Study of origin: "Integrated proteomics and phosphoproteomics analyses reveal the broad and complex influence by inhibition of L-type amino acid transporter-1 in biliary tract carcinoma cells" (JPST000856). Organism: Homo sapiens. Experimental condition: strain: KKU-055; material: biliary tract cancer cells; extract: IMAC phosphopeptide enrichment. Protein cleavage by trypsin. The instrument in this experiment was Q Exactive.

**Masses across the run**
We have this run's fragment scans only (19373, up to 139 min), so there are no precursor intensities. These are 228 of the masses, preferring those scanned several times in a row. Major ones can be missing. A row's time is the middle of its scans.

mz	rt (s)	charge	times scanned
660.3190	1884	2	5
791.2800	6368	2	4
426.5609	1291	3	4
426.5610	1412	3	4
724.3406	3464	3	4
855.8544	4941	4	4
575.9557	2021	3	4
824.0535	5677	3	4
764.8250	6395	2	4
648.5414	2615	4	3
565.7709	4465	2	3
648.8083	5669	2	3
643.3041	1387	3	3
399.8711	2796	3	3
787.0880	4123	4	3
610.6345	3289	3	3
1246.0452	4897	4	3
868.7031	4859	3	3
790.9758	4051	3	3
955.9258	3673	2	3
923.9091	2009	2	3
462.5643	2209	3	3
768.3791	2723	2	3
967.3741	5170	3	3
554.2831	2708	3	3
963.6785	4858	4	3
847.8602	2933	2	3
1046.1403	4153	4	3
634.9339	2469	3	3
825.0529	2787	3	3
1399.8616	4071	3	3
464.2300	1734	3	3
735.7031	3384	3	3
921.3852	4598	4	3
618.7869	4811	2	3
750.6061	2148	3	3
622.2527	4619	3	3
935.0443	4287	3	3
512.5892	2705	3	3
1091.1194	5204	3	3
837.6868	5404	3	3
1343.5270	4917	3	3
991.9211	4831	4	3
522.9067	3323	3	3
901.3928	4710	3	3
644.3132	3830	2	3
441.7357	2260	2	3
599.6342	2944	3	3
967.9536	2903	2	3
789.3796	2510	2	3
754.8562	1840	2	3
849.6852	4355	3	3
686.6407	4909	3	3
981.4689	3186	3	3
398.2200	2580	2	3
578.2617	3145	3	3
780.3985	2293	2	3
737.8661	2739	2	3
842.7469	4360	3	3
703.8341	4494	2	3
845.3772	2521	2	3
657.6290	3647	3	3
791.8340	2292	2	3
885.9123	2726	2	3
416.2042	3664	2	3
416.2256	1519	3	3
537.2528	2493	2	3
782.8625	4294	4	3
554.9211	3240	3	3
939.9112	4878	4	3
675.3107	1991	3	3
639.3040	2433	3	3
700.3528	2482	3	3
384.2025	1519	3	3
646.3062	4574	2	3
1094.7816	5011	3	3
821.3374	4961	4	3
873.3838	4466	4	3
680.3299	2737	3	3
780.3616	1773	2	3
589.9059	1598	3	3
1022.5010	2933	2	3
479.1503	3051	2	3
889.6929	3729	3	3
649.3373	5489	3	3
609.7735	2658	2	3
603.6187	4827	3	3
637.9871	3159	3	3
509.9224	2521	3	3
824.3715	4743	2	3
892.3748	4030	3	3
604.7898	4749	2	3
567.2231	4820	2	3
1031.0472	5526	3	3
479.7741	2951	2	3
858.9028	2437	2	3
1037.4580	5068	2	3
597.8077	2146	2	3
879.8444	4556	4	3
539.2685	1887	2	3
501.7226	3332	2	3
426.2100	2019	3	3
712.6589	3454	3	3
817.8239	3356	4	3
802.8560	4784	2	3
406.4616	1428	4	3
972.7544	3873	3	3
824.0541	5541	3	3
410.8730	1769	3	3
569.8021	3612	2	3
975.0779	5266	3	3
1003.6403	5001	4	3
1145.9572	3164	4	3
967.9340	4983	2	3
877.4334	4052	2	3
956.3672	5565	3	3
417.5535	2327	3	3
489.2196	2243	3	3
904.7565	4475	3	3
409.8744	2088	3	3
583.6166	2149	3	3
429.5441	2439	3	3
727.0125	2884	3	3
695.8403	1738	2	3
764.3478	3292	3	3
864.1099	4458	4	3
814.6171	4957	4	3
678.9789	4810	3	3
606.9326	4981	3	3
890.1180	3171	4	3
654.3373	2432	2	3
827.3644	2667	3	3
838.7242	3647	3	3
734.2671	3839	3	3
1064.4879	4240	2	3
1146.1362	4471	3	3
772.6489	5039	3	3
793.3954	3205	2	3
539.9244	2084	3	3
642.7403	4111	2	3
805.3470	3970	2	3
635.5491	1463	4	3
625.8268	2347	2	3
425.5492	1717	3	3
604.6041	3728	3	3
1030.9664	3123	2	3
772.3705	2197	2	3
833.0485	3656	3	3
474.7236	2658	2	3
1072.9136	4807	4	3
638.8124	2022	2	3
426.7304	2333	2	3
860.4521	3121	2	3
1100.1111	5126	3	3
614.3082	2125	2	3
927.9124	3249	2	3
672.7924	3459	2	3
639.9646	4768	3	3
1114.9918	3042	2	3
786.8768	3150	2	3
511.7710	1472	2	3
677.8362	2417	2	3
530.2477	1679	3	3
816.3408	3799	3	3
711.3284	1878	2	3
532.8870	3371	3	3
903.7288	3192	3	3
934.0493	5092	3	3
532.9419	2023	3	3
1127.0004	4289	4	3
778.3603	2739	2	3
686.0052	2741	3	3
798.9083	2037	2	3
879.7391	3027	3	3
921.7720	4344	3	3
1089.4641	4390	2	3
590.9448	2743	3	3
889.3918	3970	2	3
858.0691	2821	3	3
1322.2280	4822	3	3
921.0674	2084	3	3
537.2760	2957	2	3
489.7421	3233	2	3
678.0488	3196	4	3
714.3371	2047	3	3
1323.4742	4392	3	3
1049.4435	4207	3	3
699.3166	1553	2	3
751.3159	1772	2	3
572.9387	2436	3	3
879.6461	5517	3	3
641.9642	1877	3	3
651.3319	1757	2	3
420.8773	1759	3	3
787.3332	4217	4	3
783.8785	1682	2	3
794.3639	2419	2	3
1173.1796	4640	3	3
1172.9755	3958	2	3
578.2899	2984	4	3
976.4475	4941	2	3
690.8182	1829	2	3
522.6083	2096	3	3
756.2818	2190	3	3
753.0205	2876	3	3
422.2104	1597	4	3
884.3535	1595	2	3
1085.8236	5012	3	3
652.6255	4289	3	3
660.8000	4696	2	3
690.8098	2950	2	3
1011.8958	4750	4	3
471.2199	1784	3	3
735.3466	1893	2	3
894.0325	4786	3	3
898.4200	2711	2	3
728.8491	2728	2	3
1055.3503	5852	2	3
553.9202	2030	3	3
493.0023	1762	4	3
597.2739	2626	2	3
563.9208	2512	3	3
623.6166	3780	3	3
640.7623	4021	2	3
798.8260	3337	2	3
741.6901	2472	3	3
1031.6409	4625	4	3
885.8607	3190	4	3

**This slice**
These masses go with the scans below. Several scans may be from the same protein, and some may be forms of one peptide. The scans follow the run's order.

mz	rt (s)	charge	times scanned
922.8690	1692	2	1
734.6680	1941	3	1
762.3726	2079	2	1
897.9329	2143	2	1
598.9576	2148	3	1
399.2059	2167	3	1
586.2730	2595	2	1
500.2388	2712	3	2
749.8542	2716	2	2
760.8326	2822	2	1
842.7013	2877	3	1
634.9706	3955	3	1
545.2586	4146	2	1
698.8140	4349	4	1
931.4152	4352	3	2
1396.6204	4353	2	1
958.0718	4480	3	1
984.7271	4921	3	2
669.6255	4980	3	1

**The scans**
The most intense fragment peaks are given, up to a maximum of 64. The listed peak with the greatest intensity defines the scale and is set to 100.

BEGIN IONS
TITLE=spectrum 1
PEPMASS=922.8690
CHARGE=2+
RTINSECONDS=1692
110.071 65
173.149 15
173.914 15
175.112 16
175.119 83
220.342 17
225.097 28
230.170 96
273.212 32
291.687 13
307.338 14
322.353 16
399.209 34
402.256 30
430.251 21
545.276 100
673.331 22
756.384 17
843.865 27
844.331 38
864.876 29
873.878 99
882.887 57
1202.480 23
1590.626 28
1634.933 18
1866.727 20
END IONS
Ranking: {"[TMT6plex]-AEDQTESS[Phospho]C[Carbamidomethyl]ESHR": "50%", "[TMT6plex]-AEDQTES[Phospho]SC[Carbamidomethyl]ESHR": "40%", "[TMT6plex]-AEDQT[Phospho]ESSC[Carbamidomethyl]ESHR": "10%"}
The doubt is over which residue is modified.
From: Multiple myeloma tumor-associated protein 2 (MMTAG2, Q9BU76)
Peak annotations, taking the likeliest candidate: 175.119: y1, 399.209: y3, 430.251: b2, 545.276: b3, 673.331: b4, 844.331: y7-H3PO4, 1202.480: y10-H3PO4, 273.212: a1, 402.256: a2, 873.878: p-H3PO4^2, 225.097: internal-SH, 110.071: Imm-H, 230.170: cleaved tag

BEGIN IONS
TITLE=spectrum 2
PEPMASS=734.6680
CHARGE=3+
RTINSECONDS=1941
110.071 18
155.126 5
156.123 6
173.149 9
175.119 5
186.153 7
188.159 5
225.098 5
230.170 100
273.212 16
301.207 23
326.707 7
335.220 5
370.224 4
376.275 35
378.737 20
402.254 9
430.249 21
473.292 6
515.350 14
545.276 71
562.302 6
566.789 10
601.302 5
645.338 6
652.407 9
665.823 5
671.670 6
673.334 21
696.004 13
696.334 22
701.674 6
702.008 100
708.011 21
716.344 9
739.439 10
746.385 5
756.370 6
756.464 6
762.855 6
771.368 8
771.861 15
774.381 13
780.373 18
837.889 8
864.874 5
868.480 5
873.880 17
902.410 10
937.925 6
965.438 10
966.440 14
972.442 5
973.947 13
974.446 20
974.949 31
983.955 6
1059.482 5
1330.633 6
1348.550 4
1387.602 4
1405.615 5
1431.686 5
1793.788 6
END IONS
Ranking: {"[TMT6plex]-AEDQTES[Phospho]SC[Carbamidomethyl]ESHRK[TMT6plex]": "98%"}
From: Multiple myeloma tumor-associated protein 2 (MMTAG2, Q9BU76)
Peak annotations: 376.275: y1, 335.220: y3^2, 756.464: y4, 378.737: y4^2, 566.789: y7^2, 301.207: b1, 430.249: b2, 545.276: b3, 673.334: b4, 774.381: b5, 515.350: y2-NH3, 652.407: y3-NH3, 326.707: y3-NH3^2, 739.439: y4-NH3, 370.224: y4-NH3^2, 868.480: y5-NH3, 601.302: y8-H3PO4^2, 1330.633: y9-H3PO4, 665.823: y9-H3PO4^2, 1431.686: y10-H3PO4, 716.344: y10-H3PO4^2, 780.373: y11-H3PO4^2, 837.889: y12-H3PO4^2, 902.410: y13-H3PO4^2, 756.370: b5-H2O, 972.442: b7-H3PO4, 1059.482: b8-H3PO4, 1348.550: b10-H3PO4, 864.874: b13-H3PO4^2, 273.212: a1, 402.254: a2, 645.338: a4, 746.385: a5, 702.008: p-H3PO4^3, 225.098: internal-SH, 110.071: Imm-H, 230.170: cleaved tag

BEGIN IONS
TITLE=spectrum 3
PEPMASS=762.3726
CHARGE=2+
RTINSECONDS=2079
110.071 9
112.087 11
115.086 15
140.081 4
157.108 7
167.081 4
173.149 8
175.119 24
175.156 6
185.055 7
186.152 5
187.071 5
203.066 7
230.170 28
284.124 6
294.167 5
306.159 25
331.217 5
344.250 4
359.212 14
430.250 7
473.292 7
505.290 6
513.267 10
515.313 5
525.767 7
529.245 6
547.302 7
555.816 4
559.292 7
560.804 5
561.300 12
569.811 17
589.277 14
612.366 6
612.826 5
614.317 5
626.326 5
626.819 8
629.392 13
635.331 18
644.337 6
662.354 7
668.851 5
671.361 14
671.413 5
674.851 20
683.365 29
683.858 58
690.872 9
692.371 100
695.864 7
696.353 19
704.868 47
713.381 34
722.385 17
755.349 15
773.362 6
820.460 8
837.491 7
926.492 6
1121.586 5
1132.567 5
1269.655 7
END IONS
Ranking: {"[TMT6plex]-ERRPS[Phospho]PGEMR": "99%"}
From: Phostensin (PPP1R18, Q6NYC8)
Peak annotations: 175.119: y1, 306.159: y2, 589.277: y5, 359.212: b1, 515.313: b2, 671.413: b3, 157.108: y1-H2O, 755.349: y7-H3PO4, 837.491: b5-H3PO4, 560.804: b8-H3PO4^2, 626.326: b9-H3PO4^2, 331.217: a1, 713.381: p-H3PO4^2, 112.087: Imm-R-NH3, 230.170: cleaved tag

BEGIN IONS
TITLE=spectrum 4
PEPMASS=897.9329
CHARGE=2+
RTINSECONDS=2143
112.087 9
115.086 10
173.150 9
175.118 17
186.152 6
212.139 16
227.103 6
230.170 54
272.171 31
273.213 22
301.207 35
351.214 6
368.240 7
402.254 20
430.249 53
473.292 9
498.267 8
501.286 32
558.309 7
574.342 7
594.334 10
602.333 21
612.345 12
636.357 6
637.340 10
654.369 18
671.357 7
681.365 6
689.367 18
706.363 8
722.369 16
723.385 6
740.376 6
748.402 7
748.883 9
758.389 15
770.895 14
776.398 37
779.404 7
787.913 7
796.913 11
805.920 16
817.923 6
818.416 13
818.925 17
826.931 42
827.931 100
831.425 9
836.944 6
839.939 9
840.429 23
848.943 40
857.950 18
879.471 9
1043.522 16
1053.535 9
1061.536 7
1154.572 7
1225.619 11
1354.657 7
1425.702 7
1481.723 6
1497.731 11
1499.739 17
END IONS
Ranking: {"[TMT6plex]-AEATSSPTS[Phospho]PERPR": "95%"}
From: Multiple myeloma tumor-associated protein 2 (MMTAG2, Q9BU76)
Peak annotations: 175.118: y1, 272.171: y2, 654.369: y5, 301.207: b1, 430.249: b2, 501.286: b3, 602.333: b4, 689.367: b5, 776.398: b6, 636.357: y5-H2O, 637.340: y5-NH3, 723.385: y6-H3PO4, 671.357: b5-H2O, 758.389: b6-H2O, 1043.522: b9-H3PO4, 1425.702: b12-H3PO4, 273.213: a1, 402.254: a2, 473.292: a3, 574.342: a4, 748.402: a6, 848.943: p-H3PO4^2, 227.103: internal-PE, 112.087: Imm-R-NH3, 230.170: cleaved tag

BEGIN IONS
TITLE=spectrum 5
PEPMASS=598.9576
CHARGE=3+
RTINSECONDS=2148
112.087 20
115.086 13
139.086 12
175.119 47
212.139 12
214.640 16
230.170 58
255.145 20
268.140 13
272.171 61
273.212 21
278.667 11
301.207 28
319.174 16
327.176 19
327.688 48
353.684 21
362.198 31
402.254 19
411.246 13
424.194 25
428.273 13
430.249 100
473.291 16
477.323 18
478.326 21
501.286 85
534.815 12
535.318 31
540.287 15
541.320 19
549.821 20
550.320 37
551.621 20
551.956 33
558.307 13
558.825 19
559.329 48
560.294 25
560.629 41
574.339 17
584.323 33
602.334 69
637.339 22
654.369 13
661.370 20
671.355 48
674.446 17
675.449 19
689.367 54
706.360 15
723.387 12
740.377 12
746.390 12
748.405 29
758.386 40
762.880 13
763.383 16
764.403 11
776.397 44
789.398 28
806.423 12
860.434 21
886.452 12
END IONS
The same neutral mass as scan 4, in a different charge state and at about the same time. The peaks in common include that scan's b2, b3, b4, b5, b6, y1, y2 and y5.
Ranking: {"[TMT6plex]-AEATSSPTS[Phospho]PERPR": "98%"}
From: Multiple myeloma tumor-associated protein 2 (MMTAG2, Q9BU76)
Peak annotations: 175.119: y1, 272.171: y2, 428.273: y3, 214.640: y3^2, 654.369: y5, 327.688: y5^2, 301.207: b1, 430.249: b2, 501.286: b3, 602.334: b4, 689.367: b5, 776.397: b6, 255.145: y2-NH3, 411.246: y3-NH3, 540.287: y4-NH3, 637.339: y5-NH3, 319.174: y5-NH3^2, 723.387: y6-H3PO4, 362.198: y6-H3PO4^2, 584.323: b4-H2O, 671.355: b5-H2O, 758.386: b6-H2O, 273.212: a1, 402.254: a2, 473.291: a3, 574.339: a4, 661.370: a5, 748.405: a6, 112.087: Imm-R-NH3, 230.170: cleaved tag

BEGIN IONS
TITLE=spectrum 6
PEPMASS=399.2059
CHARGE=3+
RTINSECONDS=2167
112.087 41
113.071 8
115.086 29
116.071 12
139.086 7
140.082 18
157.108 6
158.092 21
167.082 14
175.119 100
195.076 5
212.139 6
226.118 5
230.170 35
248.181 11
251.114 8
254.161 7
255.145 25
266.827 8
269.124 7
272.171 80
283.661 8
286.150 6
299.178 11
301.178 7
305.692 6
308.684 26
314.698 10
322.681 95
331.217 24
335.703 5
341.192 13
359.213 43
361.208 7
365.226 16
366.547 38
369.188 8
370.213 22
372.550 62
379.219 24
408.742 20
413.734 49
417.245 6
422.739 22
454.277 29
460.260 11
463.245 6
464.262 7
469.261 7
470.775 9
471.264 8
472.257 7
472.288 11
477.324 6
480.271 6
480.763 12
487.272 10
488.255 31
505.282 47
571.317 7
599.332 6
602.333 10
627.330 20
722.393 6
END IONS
Ranking: {"[TMT6plex]-EERLS[Phospho]PR": "99%"}
From: Phostensin (PPP1R18, Q6NYC8)
Peak annotations: 175.119: y1, 272.171: y2, 359.213: b1, 488.255: b2, 322.681: b3^2, 379.219: b4^2, 157.108: y1-H2O, 158.092: y1-NH3, 254.161: y2-H2O, 255.145: y2-NH3, 341.192: y3-H3PO4, 454.277: y4-H3PO4, 305.692: y5-H3PO4^2, 627.330: b3-NH3, 413.734: b5-H3PO4^2, 331.217: a1, 460.260: a2, 366.547: p-H3PO4^3, 286.150: internal-ER, 112.087: Imm-R-NH3, 230.170: cleaved tag

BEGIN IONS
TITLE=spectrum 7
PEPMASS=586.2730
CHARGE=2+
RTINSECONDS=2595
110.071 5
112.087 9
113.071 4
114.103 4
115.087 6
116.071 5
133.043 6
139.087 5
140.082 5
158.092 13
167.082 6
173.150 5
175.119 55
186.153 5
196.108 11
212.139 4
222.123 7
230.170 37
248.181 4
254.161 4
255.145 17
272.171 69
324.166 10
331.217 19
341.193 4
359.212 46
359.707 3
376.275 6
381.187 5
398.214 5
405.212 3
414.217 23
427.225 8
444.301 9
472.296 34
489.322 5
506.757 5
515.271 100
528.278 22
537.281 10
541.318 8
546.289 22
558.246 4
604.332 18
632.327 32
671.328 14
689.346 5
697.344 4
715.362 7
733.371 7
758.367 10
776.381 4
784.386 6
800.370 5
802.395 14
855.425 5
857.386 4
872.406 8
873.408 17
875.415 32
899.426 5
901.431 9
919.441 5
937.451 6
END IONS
Ranking: {"[TMT6plex]-ELC[Carbamidomethyl]TS[Phospho]PR": "99%"}
From: Cerebellar degeneration-related protein 2-like (CDR2L, Q86X02)
Peak annotations: 175.119: y1, 272.171: y2, 359.212: b1, 472.296: b2, 632.327: b3, 733.371: b4, 158.092: y1-NH3, 254.161: y2-H2O, 255.145: y2-NH3, 341.193: y3-H3PO4, 715.362: b4-H2O, 802.395: b5-H3PO4, 331.217: a1, 444.301: a2, 604.332: a3, 537.281: p-H3PO4^2, 112.087: Imm-R-NH3, 133.043: Imm-C(cam), 230.170: cleaved tag

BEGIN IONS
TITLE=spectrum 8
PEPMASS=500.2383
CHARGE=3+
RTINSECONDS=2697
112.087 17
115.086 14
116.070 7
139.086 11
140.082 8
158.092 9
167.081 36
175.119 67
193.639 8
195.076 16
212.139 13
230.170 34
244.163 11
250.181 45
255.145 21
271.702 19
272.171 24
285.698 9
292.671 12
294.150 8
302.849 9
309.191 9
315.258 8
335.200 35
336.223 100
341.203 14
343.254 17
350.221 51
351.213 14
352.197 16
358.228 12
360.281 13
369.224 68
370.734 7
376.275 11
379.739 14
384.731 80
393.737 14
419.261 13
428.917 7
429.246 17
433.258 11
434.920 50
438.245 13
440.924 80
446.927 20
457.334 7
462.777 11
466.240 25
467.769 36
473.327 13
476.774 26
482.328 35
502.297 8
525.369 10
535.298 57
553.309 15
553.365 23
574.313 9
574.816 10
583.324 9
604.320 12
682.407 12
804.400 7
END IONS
Ranking: {"[TMT6plex]-LRAES[Phospho]PS[Phospho]PPR": "99%"}
From: Motor neuron and pancreas homeobox protein 1 (MNX1, P50219)
Peak annotations: 175.119: y1, 272.171: y2, 369.224: y3, 343.254: b1, 250.181: b2^2, 285.698: b3^2, 350.221: b4^2, 158.092: y1-NH3, 255.145: y2-NH3, 351.213: y3-H2O, 352.197: y3-NH3, 438.245: y4-H3PO4, 535.298: y5-H3PO4, 482.328: b2-NH3, 553.365: b3-NH3, 682.407: b4-NH3, 384.731: b5-H3PO4^2, 433.258: b6-H3PO4^2, 315.258: a1, 112.087: Imm-R-NH3, 230.170: cleaved tag

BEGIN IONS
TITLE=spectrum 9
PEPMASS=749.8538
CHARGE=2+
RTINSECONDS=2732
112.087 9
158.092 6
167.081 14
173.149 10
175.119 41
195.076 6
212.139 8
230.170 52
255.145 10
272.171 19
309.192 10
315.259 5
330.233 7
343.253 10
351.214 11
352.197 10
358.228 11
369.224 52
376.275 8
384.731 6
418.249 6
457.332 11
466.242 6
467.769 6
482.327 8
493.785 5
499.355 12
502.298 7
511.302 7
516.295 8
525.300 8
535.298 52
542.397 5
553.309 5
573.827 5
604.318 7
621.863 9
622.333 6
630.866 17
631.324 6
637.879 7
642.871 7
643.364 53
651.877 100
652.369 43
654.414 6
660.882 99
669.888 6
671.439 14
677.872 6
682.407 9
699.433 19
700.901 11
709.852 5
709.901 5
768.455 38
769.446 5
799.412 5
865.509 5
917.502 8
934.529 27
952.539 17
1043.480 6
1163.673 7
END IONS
The same neutral mass as scan 8, at another charge. The peaks in common include that scan's b1, y1, y2 and y3.
Ranking: {"[TMT6plex]-LRAES[Phospho]PS[Phospho]PPR": "99%"}
From: Motor neuron and pancreas homeobox protein 1 (MNX1, P50219)
Peak annotations: 175.119: y1, 272.171: y2, 369.224: y3, 343.253: b1, 499.355: b2, 699.433: b4, 158.092: y1-NH3, 255.145: y2-NH3, 351.214: y3-H2O, 352.197: y3-NH3, 535.298: y5-H3PO4, 482.327: b2-NH3, 682.407: b4-NH3, 768.455: b5-H3PO4, 384.731: b5-H3PO4^2, 865.509: b6-H3PO4, 315.259: a1, 542.397: a3, 671.439: a4, 112.087: Imm-R-NH3, 230.170: cleaved tag

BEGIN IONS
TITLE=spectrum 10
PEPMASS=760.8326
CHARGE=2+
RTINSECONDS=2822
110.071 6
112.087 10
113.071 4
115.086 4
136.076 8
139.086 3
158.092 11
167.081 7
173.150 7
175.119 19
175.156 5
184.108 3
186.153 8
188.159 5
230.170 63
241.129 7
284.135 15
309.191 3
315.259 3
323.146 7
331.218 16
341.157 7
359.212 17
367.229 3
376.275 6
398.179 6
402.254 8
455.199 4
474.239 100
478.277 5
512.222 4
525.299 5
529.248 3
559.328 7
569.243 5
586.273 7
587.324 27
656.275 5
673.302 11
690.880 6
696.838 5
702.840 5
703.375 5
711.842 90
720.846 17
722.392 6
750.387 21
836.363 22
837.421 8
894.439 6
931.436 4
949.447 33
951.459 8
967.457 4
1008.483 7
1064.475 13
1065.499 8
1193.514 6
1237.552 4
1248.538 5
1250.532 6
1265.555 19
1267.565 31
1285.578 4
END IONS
Ranking: {"[TMT6plex]-EDIYSGGGGGGS[Phospho]R": "99%"}
From: Heterogeneous nuclear ribonucleoprotein A0 (HNRNPA0, Q13151)
Peak annotations: 175.119: y1, 359.212: b1, 474.239: b2, 587.324: b3, 750.387: b4, 837.421: b5, 894.439: b6, 951.459: b7, 1008.483: b8, 1065.499: b9, 158.092: y1-NH3, 529.248: y7-H3PO4, 586.273: y8-H3PO4, 673.302: y9-H3PO4, 836.363: y10-H3PO4, 949.447: y11-H3PO4, 1064.475: y12-H3PO4, 331.218: a1, 559.328: a3, 722.392: a4, 711.842: p-H3PO4^2, 112.087: Imm-R-NH3, 136.076: Imm-Y, 230.170: cleaved tag

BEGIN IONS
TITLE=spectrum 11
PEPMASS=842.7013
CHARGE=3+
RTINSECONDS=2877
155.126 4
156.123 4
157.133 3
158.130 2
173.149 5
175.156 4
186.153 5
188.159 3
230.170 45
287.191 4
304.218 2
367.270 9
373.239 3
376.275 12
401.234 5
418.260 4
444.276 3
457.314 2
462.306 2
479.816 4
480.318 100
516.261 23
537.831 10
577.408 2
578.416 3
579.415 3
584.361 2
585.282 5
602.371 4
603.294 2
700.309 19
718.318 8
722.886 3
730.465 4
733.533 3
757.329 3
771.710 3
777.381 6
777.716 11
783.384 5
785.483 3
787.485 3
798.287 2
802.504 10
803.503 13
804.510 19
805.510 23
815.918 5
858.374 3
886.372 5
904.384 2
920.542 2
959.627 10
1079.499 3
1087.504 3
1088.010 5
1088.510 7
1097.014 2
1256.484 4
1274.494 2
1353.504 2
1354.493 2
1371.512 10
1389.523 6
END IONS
Ranking: {"[TMT6plex]-GNDS[Phospho]DGEGES[Phospho]DDPEK[TMT6plex]K[TMT6plex]": "99%"}
From: Vacuolar protein sorting-associated protein 4B (VPS4B, O75351)
Peak annotations: 376.275: y1, 733.533: y2, 367.270: y2^2, 959.627: y4, 480.318: y4^2, 537.831: y5^2, 287.191: b1, 401.234: b2, 516.261: b3, 798.287: b5, 722.886: y9-H3PO4^2, 815.918: y11-H3PO4^2, 585.282: b4-H3PO4, 700.309: b5-H3PO4, 757.329: b6-H3PO4, 886.372: b7-H3PO4, 373.239: a2, 584.361: internal-PEK[TMT6plex], 230.170: cleaved tag

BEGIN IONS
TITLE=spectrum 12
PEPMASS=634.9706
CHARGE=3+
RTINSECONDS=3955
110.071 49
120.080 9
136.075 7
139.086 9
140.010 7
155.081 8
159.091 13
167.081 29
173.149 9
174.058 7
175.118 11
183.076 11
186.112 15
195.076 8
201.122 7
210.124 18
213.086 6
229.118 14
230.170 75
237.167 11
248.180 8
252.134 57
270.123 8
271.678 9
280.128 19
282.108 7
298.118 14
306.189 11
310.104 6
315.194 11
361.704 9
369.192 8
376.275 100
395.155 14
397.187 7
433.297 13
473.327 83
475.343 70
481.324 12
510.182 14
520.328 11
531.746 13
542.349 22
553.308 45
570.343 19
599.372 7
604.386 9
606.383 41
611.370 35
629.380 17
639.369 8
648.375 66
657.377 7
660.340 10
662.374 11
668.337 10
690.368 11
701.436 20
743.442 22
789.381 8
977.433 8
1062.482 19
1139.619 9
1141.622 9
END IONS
Ranking: {"[Acetyl]-AS[Phospho]PDDPLRADHMVK[TMT6plex]": "99%"}
From: Isoform B of Ectodysplasin-A receptor-associated adapter protein (EDARADD, Q8WWZ3-2)
Peak annotations: 376.275: y1, 475.343: y2, 606.383: y3, 743.442: y4, 648.375: y9^2, 639.369: y9-H2O^2, 183.076: b2-H3PO4, 280.128: b3-H3PO4, 395.155: b4-H3PO4, 510.182: b5-H3PO4, 1062.482: b10-H3PO4, 531.746: b10-H3PO4^2, 553.308: internal-PLRAD, 690.368: internal-PLRADH, 110.071: Imm-H, 230.170: cleaved tag

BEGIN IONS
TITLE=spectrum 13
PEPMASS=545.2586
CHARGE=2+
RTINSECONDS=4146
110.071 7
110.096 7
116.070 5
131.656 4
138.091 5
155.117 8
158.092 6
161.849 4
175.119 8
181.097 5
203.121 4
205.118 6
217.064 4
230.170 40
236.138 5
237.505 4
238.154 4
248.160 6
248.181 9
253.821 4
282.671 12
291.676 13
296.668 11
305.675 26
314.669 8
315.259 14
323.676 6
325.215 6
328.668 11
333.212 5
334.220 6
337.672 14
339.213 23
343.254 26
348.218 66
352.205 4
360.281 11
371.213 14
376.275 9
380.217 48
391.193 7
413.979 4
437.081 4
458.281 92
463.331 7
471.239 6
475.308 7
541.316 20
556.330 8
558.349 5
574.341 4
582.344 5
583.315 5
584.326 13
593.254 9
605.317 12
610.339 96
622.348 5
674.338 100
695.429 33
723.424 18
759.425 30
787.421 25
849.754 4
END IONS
Ranking: {"[TMT6plex]-LDM[Oxidation]S[Phospho]LVS": "99%"}
From: Centromere protein O (CENPO, Q9BU64)
Peak annotations: 205.118: y2, 343.254: b1, 458.281: b2, 605.317: b3, 541.316: b3-CH4SO, 674.338: b4-H3PO4, 787.421: b5-H3PO4, 315.259: a1, 230.170: cleaved tag

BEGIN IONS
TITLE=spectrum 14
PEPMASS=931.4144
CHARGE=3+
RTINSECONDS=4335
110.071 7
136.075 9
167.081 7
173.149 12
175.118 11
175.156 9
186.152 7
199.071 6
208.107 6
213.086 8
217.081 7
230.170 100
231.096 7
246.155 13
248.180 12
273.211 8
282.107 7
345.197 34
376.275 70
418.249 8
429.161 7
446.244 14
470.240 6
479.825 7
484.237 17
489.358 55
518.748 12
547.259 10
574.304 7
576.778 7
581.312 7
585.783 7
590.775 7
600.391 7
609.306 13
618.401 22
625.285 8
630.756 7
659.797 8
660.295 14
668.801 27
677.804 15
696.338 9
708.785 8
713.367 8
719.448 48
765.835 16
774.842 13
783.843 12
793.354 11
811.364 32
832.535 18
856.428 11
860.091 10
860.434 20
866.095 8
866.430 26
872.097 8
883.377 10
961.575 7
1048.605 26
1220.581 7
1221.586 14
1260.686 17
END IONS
Ranking: {"[TMT6plex]-DTYSDRS[Phospho]GSSS[Phospho]PDSEITELK[TMT6plex]": "70%", "[TMT6plex]-DTYSDRS[Phospho]GS[Phospho]SSPDSEITELK[TMT6plex]": "15%", "[TMT6plex]-DTYSDRS[Phospho]GSS[Phospho]SPDSEITELK[TMT6plex]": "10%"}
The doubt is over which residue is modified.
From: CTP synthase 1 (CTPS1, P17812)
Peak annotations, taking the likeliest candidate: 376.275: y1, 489.358: y2, 618.401: y3, 719.448: y4, 832.535: y5, 961.575: y6, 1048.605: y7, 1260.686: y9, 345.197: b1, 446.244: b2, 609.306: b3, 696.338: b4, 811.364: b5, 484.237: b6^2, 600.391: y3-H2O, 793.354: b5-H2O, 518.748: b7-H3PO4^2, 547.259: b8-H3PO4^2, 590.775: b9-H3PO4^2, 630.756: b9-H2O^2, 418.249: a2, 581.312: a3, 199.071: internal-SE-H2O, 213.086: internal-PD, 217.081: internal-SE, 231.096: internal-TE, 429.161: internal-PDSE, 136.075: Imm-Y, 230.170: cleaved tag

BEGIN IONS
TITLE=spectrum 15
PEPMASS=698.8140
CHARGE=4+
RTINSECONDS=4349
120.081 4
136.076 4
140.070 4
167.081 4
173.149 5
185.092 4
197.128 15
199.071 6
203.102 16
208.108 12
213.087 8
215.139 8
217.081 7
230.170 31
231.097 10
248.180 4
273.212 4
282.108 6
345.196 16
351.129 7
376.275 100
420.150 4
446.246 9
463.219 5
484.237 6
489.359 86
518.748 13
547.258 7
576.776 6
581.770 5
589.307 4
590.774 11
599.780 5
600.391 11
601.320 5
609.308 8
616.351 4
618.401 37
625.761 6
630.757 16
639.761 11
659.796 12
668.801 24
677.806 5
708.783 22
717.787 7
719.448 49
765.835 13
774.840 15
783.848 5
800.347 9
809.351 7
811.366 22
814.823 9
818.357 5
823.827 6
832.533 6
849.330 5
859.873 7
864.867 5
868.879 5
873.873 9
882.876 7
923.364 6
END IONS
Ranking: {"[TMT6plex]-DTYSDRS[Phospho]GSSS[Phospho]PDSEITELK[TMT6plex]": "60%", "[TMT6plex]-DTYSDRS[Phospho]GSSSPDS[Phospho]EITELK[TMT6plex]": "15%", "[TMT6plex]-DTYSDRS[Phospho]GSS[Phospho]SPDSEITELK[TMT6plex]": "15%", "[TMT6plex]-DTYSDRS[Phospho]GS[Phospho]SSPDSEITELK[TMT6plex]": "5%"}
The doubt is over which residue is modified.
From: CTP synthase 1 (CTPS1, P17812)
Peak annotations, taking the likeliest candidate: 376.275: y1, 489.359: y2, 618.401: y3, 719.448: y4, 832.533: y5, 345.196: b1, 446.246: b2, 609.308: b3, 811.366: b5, 484.237: b6^2, 639.761: b9^2, 600.391: y3-H2O, 518.748: b7-H3PO4^2, 547.258: b8-H3PO4^2, 590.774: b9-H3PO4^2, 630.757: b9-H2O^2, 717.787: b11-H3PO4^2, 823.827: b13-H3PO4^2, 185.092: internal-PD-CO, 197.128: internal-IT-H2O, 199.071: internal-SE-H2O, 203.102: internal-TE-CO, 213.087: internal-PD, 215.139: internal-IT, 217.081: internal-SE, 231.097: internal-TE, 136.076: Imm-Y, 230.170: cleaved tag

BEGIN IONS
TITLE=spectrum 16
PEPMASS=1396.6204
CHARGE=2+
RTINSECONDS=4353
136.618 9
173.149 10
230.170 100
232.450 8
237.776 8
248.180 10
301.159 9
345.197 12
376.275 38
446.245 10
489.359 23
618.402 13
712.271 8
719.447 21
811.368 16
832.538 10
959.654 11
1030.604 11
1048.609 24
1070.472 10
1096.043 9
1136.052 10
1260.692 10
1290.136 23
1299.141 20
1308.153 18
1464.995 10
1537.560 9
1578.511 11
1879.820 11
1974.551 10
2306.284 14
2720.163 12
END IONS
Ranking: {"[TMT6plex]-DTYSDRS[Phospho]GSSS[Phospho]PDSEITELK[TMT6plex]": "25%", "[TMT6plex]-DTYSDRSGS[Phospho]SS[Phospho]PDSEITELK[TMT6plex]": "25%", "[TMT6plex]-DTYSDRSGSS[Phospho]S[Phospho]PDSEITELK[TMT6plex]": "25%", "[TMT6plex]-DTYSDRS[Phospho]GS[Phospho]SSPDSEITELK[TMT6plex]": "5%", "another sequence or form": "20%"}
The doubt is over which residue is modified.
From: CTP synthase 1 (CTPS1, P17812)
Peak annotations, taking the likeliest candidate: 376.275: y1, 489.359: y2, 618.402: y3, 719.447: y4, 832.538: y5, 1048.609: y7, 1260.692: y9, 345.197: b1, 446.245: b2, 811.368: b5, 1030.604: y7-H2O, 230.170: cleaved tag

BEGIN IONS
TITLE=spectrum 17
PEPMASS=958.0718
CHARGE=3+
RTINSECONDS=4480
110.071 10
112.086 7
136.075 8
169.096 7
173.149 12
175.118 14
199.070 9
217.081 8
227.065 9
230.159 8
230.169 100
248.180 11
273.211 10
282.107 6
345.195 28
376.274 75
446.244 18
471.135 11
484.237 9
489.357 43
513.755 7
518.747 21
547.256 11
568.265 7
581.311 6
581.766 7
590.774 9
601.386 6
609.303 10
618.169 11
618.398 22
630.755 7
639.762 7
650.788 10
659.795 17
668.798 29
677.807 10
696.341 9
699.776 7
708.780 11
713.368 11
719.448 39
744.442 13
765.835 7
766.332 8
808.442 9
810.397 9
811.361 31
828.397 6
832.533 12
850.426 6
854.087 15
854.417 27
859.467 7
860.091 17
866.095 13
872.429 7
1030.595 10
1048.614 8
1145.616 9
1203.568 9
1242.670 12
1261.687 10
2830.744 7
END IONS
Ranking: {"[TMT6plex]-DTYSDRS[Phospho]GSSS[Phospho]PDS[Phospho]EITELK[TMT6plex]": "55%", "[TMT6plex]-DTYSDRS[Phospho]GSS[Phospho]S[Phospho]PDSEITELK[TMT6plex]": "25%", "[TMT6plex]-DTYSDRS[Phospho]GSS[Phospho]SPDS[Phospho]EITELK[TMT6plex]": "10%"}
The doubt is over which residue is modified.
From: CTP synthase 1 (CTPS1, P17812)
Peak annotations, taking the likeliest candidate: 376.274: y1, 489.357: y2, 618.398: y3, 719.448: y4, 832.533: y5, 345.195: b1, 446.244: b2, 609.303: b3, 696.341: b4, 811.361: b5, 484.237: b6^2, 639.762: b9^2, 1030.595: y7-H3PO4, 1145.616: y8-H3PO4, 1242.670: y9-H3PO4, 518.747: b7-H3PO4^2, 547.256: b8-H3PO4^2, 590.774: b9-H3PO4^2, 630.755: b9-H2O^2, 581.311: a3, 112.086: Imm-R-NH3, 136.075: Imm-Y, 230.169: cleaved tag

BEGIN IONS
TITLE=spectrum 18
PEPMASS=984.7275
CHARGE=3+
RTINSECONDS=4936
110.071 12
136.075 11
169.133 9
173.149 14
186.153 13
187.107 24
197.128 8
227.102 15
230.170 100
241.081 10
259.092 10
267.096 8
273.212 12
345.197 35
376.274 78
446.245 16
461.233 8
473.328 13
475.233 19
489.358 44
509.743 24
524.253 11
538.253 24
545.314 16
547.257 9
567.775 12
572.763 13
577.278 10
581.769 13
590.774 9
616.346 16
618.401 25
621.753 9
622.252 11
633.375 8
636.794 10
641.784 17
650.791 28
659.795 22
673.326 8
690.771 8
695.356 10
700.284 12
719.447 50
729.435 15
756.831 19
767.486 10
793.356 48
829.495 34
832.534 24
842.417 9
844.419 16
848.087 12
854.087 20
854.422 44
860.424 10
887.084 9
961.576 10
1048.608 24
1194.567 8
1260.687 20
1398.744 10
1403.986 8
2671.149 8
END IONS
Ranking: {"[TMT6plex]-DTYS[Phospho]DRSGS[Phospho]S[Phospho]S[Phospho]PDSEITELK[TMT6plex]": "85%", "[TMT6plex]-DTYS[Phospho]DRS[Phospho]GSS[Phospho]S[Phospho]PDSEITELK[TMT6plex]": "5%"}
The doubt is over which residue is modified.
From: CTP synthase 1 (CTPS1, P17812)
Peak annotations, taking the likeliest candidate: 376.274: y1, 489.358: y2, 618.401: y3, 719.447: y4, 832.534: y5, 961.576: y6, 1048.608: y7, 1260.687: y9, 345.197: b1, 446.245: b2, 793.356: b5-H3PO4, 475.233: b6-H3PO4^2, 547.257: b8-H3PO4^2, 136.075: Imm-Y, 230.170: cleaved tag

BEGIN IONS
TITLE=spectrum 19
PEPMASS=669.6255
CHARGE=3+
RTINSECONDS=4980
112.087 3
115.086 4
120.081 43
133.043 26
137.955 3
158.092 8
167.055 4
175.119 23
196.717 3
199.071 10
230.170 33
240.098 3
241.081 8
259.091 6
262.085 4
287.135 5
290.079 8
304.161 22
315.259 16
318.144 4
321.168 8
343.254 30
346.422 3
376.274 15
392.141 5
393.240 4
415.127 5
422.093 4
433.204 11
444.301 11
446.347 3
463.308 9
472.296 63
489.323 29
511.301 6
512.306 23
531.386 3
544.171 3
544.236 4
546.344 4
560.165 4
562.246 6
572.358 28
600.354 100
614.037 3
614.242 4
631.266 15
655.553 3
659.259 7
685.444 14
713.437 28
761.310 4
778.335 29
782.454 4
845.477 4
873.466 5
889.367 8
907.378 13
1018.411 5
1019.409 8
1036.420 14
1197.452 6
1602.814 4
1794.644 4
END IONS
Ranking: {"[TMT6plex]-LEQLC[Carbamidomethyl]EEFS[Phospho]EEER": "99%"}
From: Gametogenetin-binding protein 2 (GGNBP2, Q9H3C7)
Peak annotations: 175.119: y1, 304.161: y2, 433.204: y3, 562.246: y4, 343.254: b1, 472.296: b2, 600.354: b3, 713.437: b4, 873.466: b5, 158.092: y1-NH3, 287.135: y2-NH3, 544.236: y4-H2O, 631.266: y5-H3PO4, 778.335: y6-H3PO4, 907.378: y7-H3PO4, 1036.420: y8-H3PO4, 315.259: a1, 444.301: a2, 572.358: a3, 685.444: a4, 845.477: a5, 241.081: internal-EE-H2O, 259.091: internal-EE, 262.085: internal-C[Carbamidomethyl]E-CO, 290.079: internal-C[Carbamidomethyl]E, 112.087: Imm-R-NH3, 120.081: Imm-F, 133.043: Imm-C(cam), 230.170: cleaved tag

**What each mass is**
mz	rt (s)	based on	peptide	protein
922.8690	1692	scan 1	[TMT6plex]-AEDQTESS[Phospho]C[Carbamidomethyl]ESHR (site uncertain)	MMTAG2
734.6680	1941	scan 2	[TMT6plex]-AEDQTES[Phospho]SC[Carbamidomethyl]ESHRK[TMT6plex]	MMTAG2
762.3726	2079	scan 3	[TMT6plex]-ERRPS[Phospho]PGEMR	PPP1R18
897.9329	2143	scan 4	[TMT6plex]-AEATSSPTS[Phospho]PERPR	MMTAG2
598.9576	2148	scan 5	[TMT6plex]-AEATSSPTS[Phospho]PERPR	MMTAG2
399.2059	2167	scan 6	[TMT6plex]-EERLS[Phospho]PR	PPP1R18
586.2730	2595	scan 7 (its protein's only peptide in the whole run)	[TMT6plex]-ELC[Carbamidomethyl]TS[Phospho]PR	CDR2L (rests on one peptide)
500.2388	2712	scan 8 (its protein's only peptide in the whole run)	[TMT6plex]-LRAES[Phospho]PS[Phospho]PPR	MNX1 (rests on one peptide)
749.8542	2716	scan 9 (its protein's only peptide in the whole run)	[TMT6plex]-LRAES[Phospho]PS[Phospho]PPR	MNX1 (rests on one peptide)
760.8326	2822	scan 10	[TMT6plex]-EDIYSGGGGGGS[Phospho]R	HNRNPA0
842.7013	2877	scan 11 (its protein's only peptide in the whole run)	[TMT6plex]-GNDS[Phospho]DGEGES[Phospho]DDPEK[TMT6plex]K[TMT6plex]	VPS4B (rests on one peptide)
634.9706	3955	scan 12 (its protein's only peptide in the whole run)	[Acetyl]-AS[Phospho]PDDPLRADHMVK[TMT6plex]	EDARADD (rests on one peptide)
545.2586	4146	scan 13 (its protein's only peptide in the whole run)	[TMT6plex]-LDM[Oxidation]S[Phospho]LVS	CENPO (rests on one peptide)
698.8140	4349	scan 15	[TMT6plex]-DTYSDRS[Phospho]GSSS[Phospho]PDSEITELK[TMT6plex] (site uncertain)	CTPS1
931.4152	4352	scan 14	[TMT6plex]-DTYSDRS[Phospho]GSSS[Phospho]PDSEITELK[TMT6plex] (site uncertain)	CTPS1
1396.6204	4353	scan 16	[TMT6plex]-DTYSDRS[Phospho]GSSS[Phospho]PDSEITELK[TMT6plex] (site uncertain)	CTPS1
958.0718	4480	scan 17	[TMT6plex]-DTYSDRS[Phospho]GSSS[Phospho]PDS[Phospho]EITELK[TMT6plex] (site uncertain)	CTPS1
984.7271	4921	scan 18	[TMT6plex]-DTYS[Phospho]DRSGS[Phospho]S[Phospho]S[Phospho]PDSEITELK[TMT6plex] (site uncertain)	CTPS1
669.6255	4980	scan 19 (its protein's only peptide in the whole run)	[TMT6plex]-LEQLC[Carbamidomethyl]EEFS[Phospho]EEER	GGNBP2 (rests on one peptide)

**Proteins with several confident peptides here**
- Scans 1, 2, 4 and 5: 3 peptides of Multiple myeloma tumor-associated protein 2 (MMTAG2, Q9BU76). These scans cover residues 171-184 and 212-225 of its 263 residues.
- Scans 3 and 6: 2 peptides of Phostensin (PPP1R18, Q6NYC8). These scans cover residues 121-130 and 141-147 of its 613 residues.